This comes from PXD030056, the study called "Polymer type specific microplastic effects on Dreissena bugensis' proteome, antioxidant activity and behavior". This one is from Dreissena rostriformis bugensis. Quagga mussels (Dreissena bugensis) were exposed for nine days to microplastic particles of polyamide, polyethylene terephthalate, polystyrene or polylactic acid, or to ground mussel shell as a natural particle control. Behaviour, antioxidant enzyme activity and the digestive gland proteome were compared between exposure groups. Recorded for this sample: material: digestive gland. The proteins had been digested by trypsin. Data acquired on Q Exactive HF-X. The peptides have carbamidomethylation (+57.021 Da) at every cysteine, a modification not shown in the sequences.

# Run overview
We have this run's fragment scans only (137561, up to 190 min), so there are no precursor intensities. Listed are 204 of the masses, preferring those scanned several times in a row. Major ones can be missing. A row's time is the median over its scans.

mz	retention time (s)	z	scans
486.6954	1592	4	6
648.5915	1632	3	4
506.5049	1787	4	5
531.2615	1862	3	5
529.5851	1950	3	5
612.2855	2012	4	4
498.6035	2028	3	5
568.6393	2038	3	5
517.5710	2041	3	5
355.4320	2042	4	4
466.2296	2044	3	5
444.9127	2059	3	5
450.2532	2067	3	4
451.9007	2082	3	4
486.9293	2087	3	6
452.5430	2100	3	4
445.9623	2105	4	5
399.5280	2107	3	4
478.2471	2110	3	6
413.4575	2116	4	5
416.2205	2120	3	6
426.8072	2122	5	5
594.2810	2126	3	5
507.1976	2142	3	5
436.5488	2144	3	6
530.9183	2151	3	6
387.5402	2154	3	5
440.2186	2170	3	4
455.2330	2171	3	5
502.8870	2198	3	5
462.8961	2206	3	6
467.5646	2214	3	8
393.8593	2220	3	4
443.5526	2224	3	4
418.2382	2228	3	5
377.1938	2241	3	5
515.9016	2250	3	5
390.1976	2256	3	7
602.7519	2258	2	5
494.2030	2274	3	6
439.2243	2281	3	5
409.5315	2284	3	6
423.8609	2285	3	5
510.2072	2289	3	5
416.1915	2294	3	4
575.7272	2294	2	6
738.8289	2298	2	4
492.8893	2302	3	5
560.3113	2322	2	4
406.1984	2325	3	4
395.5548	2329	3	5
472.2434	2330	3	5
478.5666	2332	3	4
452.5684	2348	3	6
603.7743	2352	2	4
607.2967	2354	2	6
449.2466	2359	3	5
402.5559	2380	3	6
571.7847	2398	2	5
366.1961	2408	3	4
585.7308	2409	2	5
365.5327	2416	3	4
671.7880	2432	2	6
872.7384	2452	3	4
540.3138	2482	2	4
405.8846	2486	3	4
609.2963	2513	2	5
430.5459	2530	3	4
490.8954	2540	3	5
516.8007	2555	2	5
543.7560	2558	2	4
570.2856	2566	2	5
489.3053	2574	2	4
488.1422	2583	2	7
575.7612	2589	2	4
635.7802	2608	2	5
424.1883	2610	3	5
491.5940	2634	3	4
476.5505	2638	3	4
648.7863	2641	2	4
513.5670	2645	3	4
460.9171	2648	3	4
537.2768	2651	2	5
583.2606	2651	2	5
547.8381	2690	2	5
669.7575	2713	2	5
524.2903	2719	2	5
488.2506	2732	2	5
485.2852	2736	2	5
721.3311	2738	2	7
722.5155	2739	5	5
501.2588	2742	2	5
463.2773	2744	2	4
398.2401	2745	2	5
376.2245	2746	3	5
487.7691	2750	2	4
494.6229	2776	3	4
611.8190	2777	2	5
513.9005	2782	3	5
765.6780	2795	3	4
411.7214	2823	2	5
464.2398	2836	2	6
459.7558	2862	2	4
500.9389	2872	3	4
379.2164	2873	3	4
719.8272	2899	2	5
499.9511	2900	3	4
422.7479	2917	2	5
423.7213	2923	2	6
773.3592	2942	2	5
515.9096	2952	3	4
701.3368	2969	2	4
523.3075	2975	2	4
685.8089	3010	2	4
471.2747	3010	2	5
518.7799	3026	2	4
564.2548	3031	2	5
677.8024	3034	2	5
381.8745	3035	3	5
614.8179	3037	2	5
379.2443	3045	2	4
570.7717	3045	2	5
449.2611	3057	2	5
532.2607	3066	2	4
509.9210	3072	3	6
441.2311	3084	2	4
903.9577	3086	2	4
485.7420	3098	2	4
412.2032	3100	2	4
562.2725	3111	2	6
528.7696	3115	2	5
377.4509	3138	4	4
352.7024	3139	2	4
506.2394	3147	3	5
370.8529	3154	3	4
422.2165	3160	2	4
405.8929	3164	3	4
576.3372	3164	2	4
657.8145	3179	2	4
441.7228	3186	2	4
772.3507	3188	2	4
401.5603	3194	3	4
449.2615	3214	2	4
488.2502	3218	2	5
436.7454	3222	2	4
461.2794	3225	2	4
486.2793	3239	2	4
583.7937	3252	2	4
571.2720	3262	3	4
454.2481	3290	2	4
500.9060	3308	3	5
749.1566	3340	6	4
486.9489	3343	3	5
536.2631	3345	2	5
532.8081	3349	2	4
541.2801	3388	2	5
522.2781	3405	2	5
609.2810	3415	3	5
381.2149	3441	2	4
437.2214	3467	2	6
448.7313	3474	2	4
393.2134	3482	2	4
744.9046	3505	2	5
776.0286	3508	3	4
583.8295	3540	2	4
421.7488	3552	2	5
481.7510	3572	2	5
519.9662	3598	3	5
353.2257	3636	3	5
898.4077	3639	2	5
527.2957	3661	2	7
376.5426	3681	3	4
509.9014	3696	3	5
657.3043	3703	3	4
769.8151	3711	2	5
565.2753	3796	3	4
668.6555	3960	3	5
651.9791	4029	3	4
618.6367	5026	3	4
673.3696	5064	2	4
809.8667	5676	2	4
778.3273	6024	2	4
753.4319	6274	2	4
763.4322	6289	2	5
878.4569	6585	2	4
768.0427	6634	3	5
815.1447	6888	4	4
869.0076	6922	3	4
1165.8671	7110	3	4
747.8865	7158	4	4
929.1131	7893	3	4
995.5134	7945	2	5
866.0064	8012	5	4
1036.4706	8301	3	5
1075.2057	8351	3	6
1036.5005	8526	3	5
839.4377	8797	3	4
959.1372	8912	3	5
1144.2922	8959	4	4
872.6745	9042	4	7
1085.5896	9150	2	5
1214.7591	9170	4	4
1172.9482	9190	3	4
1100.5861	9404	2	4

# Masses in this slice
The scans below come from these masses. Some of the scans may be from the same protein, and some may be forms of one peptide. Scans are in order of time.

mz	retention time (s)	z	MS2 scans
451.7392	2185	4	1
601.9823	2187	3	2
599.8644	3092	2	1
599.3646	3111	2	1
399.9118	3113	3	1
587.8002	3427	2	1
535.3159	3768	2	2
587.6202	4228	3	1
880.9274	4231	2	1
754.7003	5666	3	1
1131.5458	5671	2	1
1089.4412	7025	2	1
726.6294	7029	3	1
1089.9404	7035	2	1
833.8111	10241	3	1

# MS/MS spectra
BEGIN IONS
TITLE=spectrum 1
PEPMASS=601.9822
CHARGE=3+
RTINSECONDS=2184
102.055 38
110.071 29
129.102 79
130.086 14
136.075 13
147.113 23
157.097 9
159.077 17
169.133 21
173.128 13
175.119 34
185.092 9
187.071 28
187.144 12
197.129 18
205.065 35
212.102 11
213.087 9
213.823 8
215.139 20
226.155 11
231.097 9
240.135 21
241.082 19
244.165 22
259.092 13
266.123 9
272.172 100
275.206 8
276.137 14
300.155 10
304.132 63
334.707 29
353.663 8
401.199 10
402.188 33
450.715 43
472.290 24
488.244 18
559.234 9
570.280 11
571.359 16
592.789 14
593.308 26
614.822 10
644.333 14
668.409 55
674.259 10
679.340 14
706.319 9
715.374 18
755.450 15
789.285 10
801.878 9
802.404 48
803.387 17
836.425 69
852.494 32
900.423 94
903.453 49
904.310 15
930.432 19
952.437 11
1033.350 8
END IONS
Fragment assignments:
175.119	y1
272.172	y2
472.290	y4
571.359	y5
668.409	y6
334.707	y6²⁺
755.450	y7
852.494	y8
952.437	b8
102.055	imm(E)
110.071	imm(H)
Best candidate: SKHQVENEPSPVVTPR
Reliability: high, 90%

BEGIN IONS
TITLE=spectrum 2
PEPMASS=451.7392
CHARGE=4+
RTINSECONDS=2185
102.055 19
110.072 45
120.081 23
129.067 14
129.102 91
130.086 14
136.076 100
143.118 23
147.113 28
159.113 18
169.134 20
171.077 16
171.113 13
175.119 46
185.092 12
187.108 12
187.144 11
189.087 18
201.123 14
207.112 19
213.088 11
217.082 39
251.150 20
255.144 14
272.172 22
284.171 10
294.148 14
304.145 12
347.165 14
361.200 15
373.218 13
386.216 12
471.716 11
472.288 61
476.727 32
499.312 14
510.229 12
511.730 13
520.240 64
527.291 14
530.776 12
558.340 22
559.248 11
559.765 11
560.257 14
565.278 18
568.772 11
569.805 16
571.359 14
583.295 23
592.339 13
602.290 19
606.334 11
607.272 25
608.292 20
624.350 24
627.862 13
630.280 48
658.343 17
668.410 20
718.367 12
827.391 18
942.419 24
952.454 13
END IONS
Same neutral mass as scan 1, at another charge and at about the same time. Recurring here: that scan's b8, y1, y2, y4, y5 and y6.
Fragment assignments:
175.119	y1
272.172	y2
373.218	y3
472.288	y4
571.359	y5
668.410	y6
952.454	b8
476.727	b8²⁺
568.772	b10²⁺
255.144	y2-NH3
559.765	b10-H2O²⁺
560.257	b10-NH3²⁺
608.292	b11-H2O²⁺
102.055	imm(E)
110.072	imm(H)
Best candidate: SKHQVENEPSPVVTPR
Reliability: high, 90%

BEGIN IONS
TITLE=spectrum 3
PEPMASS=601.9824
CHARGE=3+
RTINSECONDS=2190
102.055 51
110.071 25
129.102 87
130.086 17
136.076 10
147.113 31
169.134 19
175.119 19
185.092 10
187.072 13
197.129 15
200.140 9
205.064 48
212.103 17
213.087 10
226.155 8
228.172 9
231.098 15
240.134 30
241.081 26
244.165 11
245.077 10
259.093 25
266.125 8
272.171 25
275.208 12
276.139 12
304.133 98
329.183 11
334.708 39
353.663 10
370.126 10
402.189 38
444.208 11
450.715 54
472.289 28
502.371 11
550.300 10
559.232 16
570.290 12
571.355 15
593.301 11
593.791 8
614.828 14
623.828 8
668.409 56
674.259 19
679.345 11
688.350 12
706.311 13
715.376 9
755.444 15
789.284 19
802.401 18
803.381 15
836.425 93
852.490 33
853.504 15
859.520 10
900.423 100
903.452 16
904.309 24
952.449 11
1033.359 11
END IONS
The same precursor as scan 1 and at about the same time. Recurring here: scan 1's y1, y2, y4, y5, y6, y6²⁺, y7 and y8.
Fragment assignments:
175.119	y1
272.171	y2
472.289	y4
571.355	y5
668.409	y6
334.708	y6²⁺
755.444	y7
852.490	y8
952.449	b8
102.055	imm(E)
110.071	imm(H)
Best candidate: SKHQVENEPSPVVTPR
Reliability: high, 90%

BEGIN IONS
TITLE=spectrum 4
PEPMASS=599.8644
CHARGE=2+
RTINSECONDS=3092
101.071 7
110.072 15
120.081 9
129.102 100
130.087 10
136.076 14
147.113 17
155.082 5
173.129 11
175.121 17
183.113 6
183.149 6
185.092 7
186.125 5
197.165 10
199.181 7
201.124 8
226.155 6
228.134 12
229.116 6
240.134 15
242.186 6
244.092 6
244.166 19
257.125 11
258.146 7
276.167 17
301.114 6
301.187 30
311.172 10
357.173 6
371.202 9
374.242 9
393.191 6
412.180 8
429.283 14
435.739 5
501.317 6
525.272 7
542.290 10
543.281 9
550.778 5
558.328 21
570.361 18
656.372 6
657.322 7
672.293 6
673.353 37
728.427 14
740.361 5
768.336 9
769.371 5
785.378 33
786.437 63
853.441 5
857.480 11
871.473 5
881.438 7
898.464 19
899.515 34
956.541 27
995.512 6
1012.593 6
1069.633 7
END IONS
Fragment assignments:
147.113	y1
374.242	y3
570.361	y5
728.427	y7
857.480	y8
956.541	y9
1069.633	y10
242.186	b2
129.102	y1-H2O
130.087	y1-NH3
Best candidate: KIVESAPVNLK with an M+1 precursor
Reliability: high, 90%

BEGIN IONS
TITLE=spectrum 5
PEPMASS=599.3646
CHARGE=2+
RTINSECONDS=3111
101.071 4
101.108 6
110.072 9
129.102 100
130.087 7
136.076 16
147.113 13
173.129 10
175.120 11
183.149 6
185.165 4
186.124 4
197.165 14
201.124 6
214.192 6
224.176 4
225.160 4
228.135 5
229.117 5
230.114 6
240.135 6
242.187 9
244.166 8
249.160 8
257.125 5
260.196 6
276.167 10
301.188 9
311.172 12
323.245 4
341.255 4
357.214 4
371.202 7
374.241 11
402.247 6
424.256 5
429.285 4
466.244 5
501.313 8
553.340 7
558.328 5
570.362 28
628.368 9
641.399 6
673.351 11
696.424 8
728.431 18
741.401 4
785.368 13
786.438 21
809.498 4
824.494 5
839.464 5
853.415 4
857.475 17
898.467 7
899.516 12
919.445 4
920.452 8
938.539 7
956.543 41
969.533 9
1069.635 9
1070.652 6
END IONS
Fragment assignments:
147.113	y1
260.196	y2
374.241	y3
570.362	y5
641.399	y6
728.431	y7
857.475	y8
956.543	y9
1069.635	y10
242.187	b2
341.255	b3
628.368	b6
824.494	b8
938.539	b9
129.102	y1-H2O
130.087	y1-NH3
357.214	y3-NH3
553.340	y5-NH3
839.464	y8-H2O
224.176	b2-H2O
225.160	b2-NH3
323.245	b3-H2O
101.108	a1
214.192	a2
311.172	int. PVN
424.256	int. PVNL
Best candidate: KIVESAPVNLK
Reliability: very high, 99%

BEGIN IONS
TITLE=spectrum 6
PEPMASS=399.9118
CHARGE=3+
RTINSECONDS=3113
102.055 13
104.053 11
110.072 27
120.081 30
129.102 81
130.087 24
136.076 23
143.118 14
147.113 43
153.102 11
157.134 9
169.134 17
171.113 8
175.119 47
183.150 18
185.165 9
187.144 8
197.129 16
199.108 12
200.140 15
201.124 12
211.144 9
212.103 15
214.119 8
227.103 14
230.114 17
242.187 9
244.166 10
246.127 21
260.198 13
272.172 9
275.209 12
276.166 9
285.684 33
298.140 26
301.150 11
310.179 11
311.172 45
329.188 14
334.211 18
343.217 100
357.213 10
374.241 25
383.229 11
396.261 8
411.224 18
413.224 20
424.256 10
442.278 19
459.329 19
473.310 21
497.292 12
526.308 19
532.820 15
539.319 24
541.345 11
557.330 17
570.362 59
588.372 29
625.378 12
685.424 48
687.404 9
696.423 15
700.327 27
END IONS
Same neutral mass as scan 5, in a different charge state and at about the same time. Shared peaks include scan 5's b2, y1, y2, y3 and y5.
Fragment assignments:
147.113	y1
260.198	y2
374.241	y3
473.310	y4
570.362	y5
285.684	y5²⁺
242.187	b2
557.330	b5
526.308	b10²⁺
129.102	y1-H2O
130.087	y1-NH3
357.213	y3-NH3
539.319	b5-H2O
311.172	int. PVN
424.256	int. PVNL
102.055	imm(E)
Best candidate: KIVESAPVNLK
Reliability: very high, 99%

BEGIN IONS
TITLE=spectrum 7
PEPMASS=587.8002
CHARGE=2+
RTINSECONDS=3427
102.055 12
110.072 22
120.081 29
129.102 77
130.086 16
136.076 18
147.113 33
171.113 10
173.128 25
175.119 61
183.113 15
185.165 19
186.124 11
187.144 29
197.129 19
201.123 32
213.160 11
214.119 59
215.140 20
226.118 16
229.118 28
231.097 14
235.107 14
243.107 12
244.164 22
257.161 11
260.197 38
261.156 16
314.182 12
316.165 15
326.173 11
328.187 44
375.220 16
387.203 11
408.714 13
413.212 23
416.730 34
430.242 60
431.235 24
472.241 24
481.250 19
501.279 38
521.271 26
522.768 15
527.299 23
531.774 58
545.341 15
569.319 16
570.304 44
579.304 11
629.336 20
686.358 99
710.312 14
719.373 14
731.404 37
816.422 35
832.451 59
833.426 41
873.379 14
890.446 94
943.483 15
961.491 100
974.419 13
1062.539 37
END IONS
Fragment assignments:
175.119	y1
430.242	y4
501.279	y5
629.336	y6
686.358	y7
833.426	y8
890.446	y9
961.491	y10
481.250	y10²⁺
214.119	b3
316.165	y3-NH3
413.212	y4-NH3
943.483	y10-H2O
472.241	y10-H2O²⁺
186.124	a3
120.081	imm(F)
Best candidate: GGVAGFGQAPASR
Reliability: very high, 99%

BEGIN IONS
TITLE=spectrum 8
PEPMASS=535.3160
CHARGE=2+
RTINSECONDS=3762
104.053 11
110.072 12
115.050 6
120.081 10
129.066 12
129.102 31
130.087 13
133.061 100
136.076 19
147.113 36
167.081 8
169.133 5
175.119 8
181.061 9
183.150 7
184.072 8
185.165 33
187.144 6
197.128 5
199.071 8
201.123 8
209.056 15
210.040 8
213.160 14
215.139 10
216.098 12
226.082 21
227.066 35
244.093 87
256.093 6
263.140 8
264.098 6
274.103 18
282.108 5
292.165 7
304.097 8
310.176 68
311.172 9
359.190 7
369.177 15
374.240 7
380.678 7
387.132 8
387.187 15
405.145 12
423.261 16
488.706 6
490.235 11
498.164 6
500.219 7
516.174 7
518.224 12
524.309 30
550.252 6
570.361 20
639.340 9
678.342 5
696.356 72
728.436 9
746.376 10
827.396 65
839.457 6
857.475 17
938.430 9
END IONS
Compared with scan 6, this peptide measures about 128.10 Da lighter. Shared peaks include that scan's y1, y3 and y5.
Fragment assignments:
147.113	y1
374.240	y3
570.361	y5
728.436	y7
857.475	y8
213.160	b2
129.102	y1-H2O
130.087	y1-NH3
839.457	y8-H2O
185.165	a2
Best candidate: IVESAPVNLK
Reliability: high, 90%

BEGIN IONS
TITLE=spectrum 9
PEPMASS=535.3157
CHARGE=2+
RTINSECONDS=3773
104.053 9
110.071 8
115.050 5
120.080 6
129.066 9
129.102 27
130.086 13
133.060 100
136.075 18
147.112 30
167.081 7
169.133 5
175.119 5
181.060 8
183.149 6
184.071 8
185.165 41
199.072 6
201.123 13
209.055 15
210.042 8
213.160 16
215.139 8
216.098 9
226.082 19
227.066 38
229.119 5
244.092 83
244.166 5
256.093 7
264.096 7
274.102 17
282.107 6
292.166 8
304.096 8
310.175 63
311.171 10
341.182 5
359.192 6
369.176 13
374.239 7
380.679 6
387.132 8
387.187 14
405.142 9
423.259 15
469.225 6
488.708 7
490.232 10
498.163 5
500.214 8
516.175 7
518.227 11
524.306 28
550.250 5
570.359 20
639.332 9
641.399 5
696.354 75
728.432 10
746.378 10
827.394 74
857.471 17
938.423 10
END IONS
Same precursor as scan 8 and at about the same time. The peaks in common include that scan's b2, y1, y3, y5, y7 and y8.
Fragment assignments:
147.112	y1
374.239	y3
570.359	y5
641.399	y6
728.432	y7
857.471	y8
213.160	b2
129.102	y1-H2O
130.086	y1-NH3
185.165	a2
Best candidate: IVESAPVNLK
Reliability: very high, 99%

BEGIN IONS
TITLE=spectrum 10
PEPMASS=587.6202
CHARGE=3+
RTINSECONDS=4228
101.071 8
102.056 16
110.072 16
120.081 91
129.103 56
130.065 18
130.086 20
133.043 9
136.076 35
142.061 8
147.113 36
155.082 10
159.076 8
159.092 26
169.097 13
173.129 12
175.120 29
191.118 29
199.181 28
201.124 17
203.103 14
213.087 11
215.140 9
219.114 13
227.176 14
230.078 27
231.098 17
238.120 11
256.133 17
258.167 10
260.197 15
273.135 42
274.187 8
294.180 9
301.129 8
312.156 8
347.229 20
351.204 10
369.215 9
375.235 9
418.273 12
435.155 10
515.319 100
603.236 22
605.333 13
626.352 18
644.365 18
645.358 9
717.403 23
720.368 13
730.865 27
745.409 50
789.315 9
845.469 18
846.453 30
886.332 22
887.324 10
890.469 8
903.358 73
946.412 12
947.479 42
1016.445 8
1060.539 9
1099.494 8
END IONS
Fragment assignments: none
Best candidate: unidentified

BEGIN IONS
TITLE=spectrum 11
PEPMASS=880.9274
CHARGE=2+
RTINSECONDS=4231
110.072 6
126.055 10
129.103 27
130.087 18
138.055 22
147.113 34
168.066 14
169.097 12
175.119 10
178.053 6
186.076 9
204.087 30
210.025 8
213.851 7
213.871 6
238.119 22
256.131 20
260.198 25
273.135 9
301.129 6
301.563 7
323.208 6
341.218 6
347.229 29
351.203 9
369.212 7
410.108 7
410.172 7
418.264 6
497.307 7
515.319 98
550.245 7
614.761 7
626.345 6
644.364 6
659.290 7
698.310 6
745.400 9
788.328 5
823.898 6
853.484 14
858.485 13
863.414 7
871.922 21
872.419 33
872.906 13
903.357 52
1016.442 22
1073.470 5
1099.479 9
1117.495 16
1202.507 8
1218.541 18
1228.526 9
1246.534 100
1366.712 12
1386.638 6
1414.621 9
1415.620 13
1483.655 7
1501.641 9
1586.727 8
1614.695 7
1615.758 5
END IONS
Fragment assignments: none
Best candidate: not identified

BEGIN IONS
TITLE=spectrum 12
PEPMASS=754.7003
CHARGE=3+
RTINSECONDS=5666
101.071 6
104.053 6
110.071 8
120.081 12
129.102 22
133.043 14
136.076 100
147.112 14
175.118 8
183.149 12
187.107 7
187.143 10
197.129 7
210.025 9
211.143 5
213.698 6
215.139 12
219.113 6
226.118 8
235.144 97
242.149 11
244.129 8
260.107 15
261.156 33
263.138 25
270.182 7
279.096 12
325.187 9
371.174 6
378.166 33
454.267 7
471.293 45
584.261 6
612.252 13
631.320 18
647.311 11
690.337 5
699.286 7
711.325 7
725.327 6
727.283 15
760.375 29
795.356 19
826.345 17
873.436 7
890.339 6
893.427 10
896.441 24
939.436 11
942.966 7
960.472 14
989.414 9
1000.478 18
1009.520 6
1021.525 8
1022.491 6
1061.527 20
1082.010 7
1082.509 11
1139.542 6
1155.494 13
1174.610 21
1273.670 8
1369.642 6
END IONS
Fragment assignments:
147.112	y1
261.156	y2
471.293	y4
631.320	y5
960.472	y8
1061.527	y9
1174.610	y10
1273.670	y11
893.427	y15²⁺
942.966	y16²⁺
1000.478	y17²⁺
1082.010	y18²⁺
263.138	b2
378.166	b3
989.414	b8
129.102	y1-H2O
244.129	y2-NH3
454.267	y4-NH3
235.144	a2
183.149	int. PI-CO
187.143	int. LT-CO
197.129	int. LT-H2O
211.143	int. PI
215.139	int. LT
260.107	int. VC
279.096	int. YD
325.187	int. PIN
371.174	int. CPI
110.071	imm(H)
133.043	imm(C(cam))
136.076	imm(Y)
1082.509	y18²⁺ iso1
Best candidate: VYDVCTNHVLTTVECPINK
Reliability: very high, 99%

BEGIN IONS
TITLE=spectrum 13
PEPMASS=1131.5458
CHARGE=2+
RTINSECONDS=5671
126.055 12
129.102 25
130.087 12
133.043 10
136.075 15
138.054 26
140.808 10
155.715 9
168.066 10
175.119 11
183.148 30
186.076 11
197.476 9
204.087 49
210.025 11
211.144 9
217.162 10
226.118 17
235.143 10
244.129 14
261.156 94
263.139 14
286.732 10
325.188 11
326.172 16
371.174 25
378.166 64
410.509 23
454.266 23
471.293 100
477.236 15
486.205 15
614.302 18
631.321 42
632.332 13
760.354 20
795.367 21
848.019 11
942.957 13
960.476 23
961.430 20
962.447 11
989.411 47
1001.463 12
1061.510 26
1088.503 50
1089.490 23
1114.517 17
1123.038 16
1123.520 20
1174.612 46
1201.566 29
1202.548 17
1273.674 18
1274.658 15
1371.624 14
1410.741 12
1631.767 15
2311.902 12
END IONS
The same neutral mass as scan 12, in a different charge state and at about the same time. Shared peaks include scan 12's y2, y4, y5, y8, y9, y10, y11 and y16²⁺.
Fragment assignments:
261.156	y2
471.293	y4
631.321	y5
760.354	y6
960.476	y8
1061.510	y9
1174.612	y10
1273.674	y11
1410.741	y12
942.957	y16²⁺
263.139	b2
378.166	b3
477.236	b4
989.411	b8
1201.566	b10
1631.767	b14
1001.463	b17²⁺
129.102	y1-H2O
130.087	y1-NH3
244.129	y2-NH3
454.266	y4-NH3
614.302	y5-NH3
235.143	a2
1123.038	parent-NH3²⁺
183.148	int. PI-CO
211.144	int. PI
325.188	int. PIN
371.174	int. CPI
133.043	imm(C(cam))
136.075	imm(Y)
Best candidate: VYDVCTNHVLTTVECPINK
Reliability: very high, 99%

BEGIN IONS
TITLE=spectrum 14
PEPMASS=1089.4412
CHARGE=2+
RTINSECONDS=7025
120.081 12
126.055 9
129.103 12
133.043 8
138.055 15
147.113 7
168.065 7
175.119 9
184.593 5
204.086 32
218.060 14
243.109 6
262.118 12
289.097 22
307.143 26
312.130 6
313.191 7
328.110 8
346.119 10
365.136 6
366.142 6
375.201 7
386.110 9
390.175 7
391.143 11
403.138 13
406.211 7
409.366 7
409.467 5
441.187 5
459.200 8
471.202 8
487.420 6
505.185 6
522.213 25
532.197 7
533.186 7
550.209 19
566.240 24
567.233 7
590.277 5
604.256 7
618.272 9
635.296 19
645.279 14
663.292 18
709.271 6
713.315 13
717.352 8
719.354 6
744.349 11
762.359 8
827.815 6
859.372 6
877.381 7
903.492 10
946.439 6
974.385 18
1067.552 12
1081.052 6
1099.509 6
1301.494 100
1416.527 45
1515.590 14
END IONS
Fragment assignments:
147.113	y1
307.143	y2
406.211	y3
566.240	y4
713.315	y5
974.385	y7
1301.494	y10
1416.527	y11
1515.590	y12
218.060	b2
289.097	b3
346.119	b4
403.138	b5
550.209	b6
663.292	b7
762.359	b8
877.381	b9
129.103	y1-H2O
328.110	b4-H2O
532.197	b6-H2O
645.279	b7-H2O
744.349	b8-H2O
859.372	b9-H2O
133.043	a1
522.213	a6
635.296	a7
243.109	int. GAGG
262.118	int. GGF
375.201	int. GGFL
120.081	imm(F)
Best candidate: CGAGGFLVDPDDCTFCVCK
Reliability: very high, 99%

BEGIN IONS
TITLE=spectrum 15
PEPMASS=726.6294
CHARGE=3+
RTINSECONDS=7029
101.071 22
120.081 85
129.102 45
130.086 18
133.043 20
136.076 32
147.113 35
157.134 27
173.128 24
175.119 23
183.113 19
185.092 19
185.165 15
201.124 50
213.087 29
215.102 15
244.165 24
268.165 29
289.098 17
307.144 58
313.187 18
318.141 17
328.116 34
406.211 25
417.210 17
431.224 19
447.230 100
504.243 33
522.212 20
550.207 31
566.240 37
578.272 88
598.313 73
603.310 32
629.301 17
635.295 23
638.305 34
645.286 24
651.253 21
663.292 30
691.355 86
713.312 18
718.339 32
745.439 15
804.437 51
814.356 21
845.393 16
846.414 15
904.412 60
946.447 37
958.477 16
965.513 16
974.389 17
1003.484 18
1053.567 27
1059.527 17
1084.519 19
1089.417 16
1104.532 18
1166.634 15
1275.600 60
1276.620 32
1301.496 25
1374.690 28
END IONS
Same neutral mass as scan 14, at another charge and at about the same time. The peaks in common include scan 14's b7, y1, y2, y3, y4, y5, y7 and y10.
Fragment assignments:
147.113	y1
307.144	y2
406.211	y3
566.240	y4
713.312	y5
814.356	y6
974.389	y7
1089.417	y8
1301.496	y10
651.253	y10²⁺
289.098	b3
550.207	b6
663.292	b7
129.102	y1-H2O
130.086	y1-NH3
645.286	b7-H2O
133.043	a1
522.212	a6
635.295	a7
328.116	int. DPD
120.081	imm(F)
Best candidate: CGAGGFLVDPDDCTFCVCK
Reliability: very high, 99%

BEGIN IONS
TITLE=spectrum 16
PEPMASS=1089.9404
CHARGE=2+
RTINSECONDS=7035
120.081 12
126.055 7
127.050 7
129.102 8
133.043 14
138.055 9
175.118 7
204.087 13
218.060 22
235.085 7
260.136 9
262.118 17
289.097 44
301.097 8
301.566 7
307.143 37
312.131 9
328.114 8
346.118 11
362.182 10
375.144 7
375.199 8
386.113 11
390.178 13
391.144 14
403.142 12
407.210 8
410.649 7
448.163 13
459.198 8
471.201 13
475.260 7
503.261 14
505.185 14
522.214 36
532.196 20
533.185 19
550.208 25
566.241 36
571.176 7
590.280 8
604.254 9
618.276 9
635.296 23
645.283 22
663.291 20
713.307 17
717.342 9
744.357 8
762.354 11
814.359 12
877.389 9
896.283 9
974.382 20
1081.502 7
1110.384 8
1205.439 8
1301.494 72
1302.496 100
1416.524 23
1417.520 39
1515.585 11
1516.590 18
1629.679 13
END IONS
Fragment assignments:
307.143	y2
566.241	y4
713.307	y5
814.359	y6
974.382	y7
1301.494	y10
1416.524	y11
1515.585	y12
218.060	b2
289.097	b3
346.118	b4
403.142	b5
550.208	b6
663.291	b7
762.354	b8
877.389	b9
129.102	y1-H2O
328.114	b4-H2O
532.196	b6-H2O
645.283	b7-H2O
744.357	b8-H2O
133.043	a1
375.144	a5
522.214	a6
635.296	a7
262.118	int. GGF
120.081	imm(F)
1302.496	y10 iso1
1417.520	y11 iso1
1516.590	y12 iso1
Best candidate: CGAGGFLVDPDDCTFCVCK with an M+1 precursor
Reliability: very high, 99%

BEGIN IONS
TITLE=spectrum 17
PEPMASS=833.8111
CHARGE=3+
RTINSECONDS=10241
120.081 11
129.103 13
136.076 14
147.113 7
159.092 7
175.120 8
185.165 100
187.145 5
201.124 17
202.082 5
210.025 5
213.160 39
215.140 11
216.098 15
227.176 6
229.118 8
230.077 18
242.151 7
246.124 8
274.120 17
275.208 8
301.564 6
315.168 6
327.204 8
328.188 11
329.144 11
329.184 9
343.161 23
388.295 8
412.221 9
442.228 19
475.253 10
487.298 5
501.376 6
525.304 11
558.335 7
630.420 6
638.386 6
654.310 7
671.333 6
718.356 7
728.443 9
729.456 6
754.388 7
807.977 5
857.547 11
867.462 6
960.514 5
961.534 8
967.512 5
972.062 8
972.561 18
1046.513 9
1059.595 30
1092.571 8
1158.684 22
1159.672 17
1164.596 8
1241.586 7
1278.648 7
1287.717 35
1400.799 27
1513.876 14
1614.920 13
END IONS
Fragment assignments:
147.113	y1
275.208	y2
388.295	y3
501.376	y4
630.420	y5
857.547	y7
972.561	y8
1059.595	y9
1158.684	y10
1287.717	y11
1400.799	y12
1513.876	y13
1614.920	y14
807.977	y14²⁺
972.062	y17²⁺
213.160	b2
327.204	b3
442.228	b4
129.103	y1-H2O
967.512	b9-NH3
185.165	a2
187.145	int. LT-CO
201.124	int. IS
202.082	int. ND-CO
215.140	int. LT
216.098	int. SQ
227.176	int. LL
229.118	int. DI
230.077	int. ND
242.151	int. QL
329.144	int. VND
329.184	int. ISQ
343.161	int. NDI
Best candidate: IVNDISQLTLLEVSDLNELLKK with an M+2 precursor
Reliability: very high, 99%

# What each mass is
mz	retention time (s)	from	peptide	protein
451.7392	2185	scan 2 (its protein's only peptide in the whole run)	SKHQVENEPSPVVTPR	Uncharacterized protein (A0A9D4J980) (rests on one peptide)
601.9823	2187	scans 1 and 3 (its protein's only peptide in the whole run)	SKHQVENEPSPVVTPR	Uncharacterized protein (A0A9D4J980) (rests on one peptide)
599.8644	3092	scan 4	KIVESAPVNLK with an M+1 precursor	39S ribosomal protein L12, mitochondrial (A0A9D4LTA4)
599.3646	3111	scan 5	KIVESAPVNLK	39S ribosomal protein L12, mitochondrial (A0A9D4LTA4)
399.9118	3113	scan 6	KIVESAPVNLK	39S ribosomal protein L12, mitochondrial (A0A9D4LTA4)
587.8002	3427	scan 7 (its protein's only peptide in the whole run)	GGVAGFGQAPASR	Derlin (A0A9D4ITS5) (rests on one peptide)
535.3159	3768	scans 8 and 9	IVESAPVNLK	39S ribosomal protein L12, mitochondrial (A0A9D4LTA4)
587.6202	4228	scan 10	unlabelled	-
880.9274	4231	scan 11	unlabelled	-
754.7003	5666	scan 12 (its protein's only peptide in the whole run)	VYDVCTNHVLTTVECPINK	Chitin-binding type-2 domain-containing protein (A0A9D4MZG1) (rests on one peptide)
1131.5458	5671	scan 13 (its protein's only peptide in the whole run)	VYDVCTNHVLTTVECPINK	Chitin-binding type-2 domain-containing protein (A0A9D4MZG1) (rests on one peptide)
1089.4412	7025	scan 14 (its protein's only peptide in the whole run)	CGAGGFLVDPDDCTFCVCK	Antistasin-like domain-containing protein (A0A9D4LLB6) (rests on one peptide)
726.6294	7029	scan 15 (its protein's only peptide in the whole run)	CGAGGFLVDPDDCTFCVCK	Antistasin-like domain-containing protein (A0A9D4LLB6) (rests on one peptide)
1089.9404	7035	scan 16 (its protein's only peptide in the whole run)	CGAGGFLVDPDDCTFCVCK with an M+1 precursor	Antistasin-like domain-containing protein (A0A9D4LLB6) (rests on one peptide)
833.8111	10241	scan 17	IVNDISQLTLLEVSDLNELLKK with an M+2 precursor	39S ribosomal protein L12, mitochondrial (A0A9D4LTA4)

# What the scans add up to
- Scans 4, 5, 6, 8, 9 and 17: 3 peptides of 39S ribosomal protein L12, mitochondrial (DPMN_026359, A0A9D4LTA4, Dreissena polymorpha). These scans cover residues 67-88 and 158-168 of its 193 residues.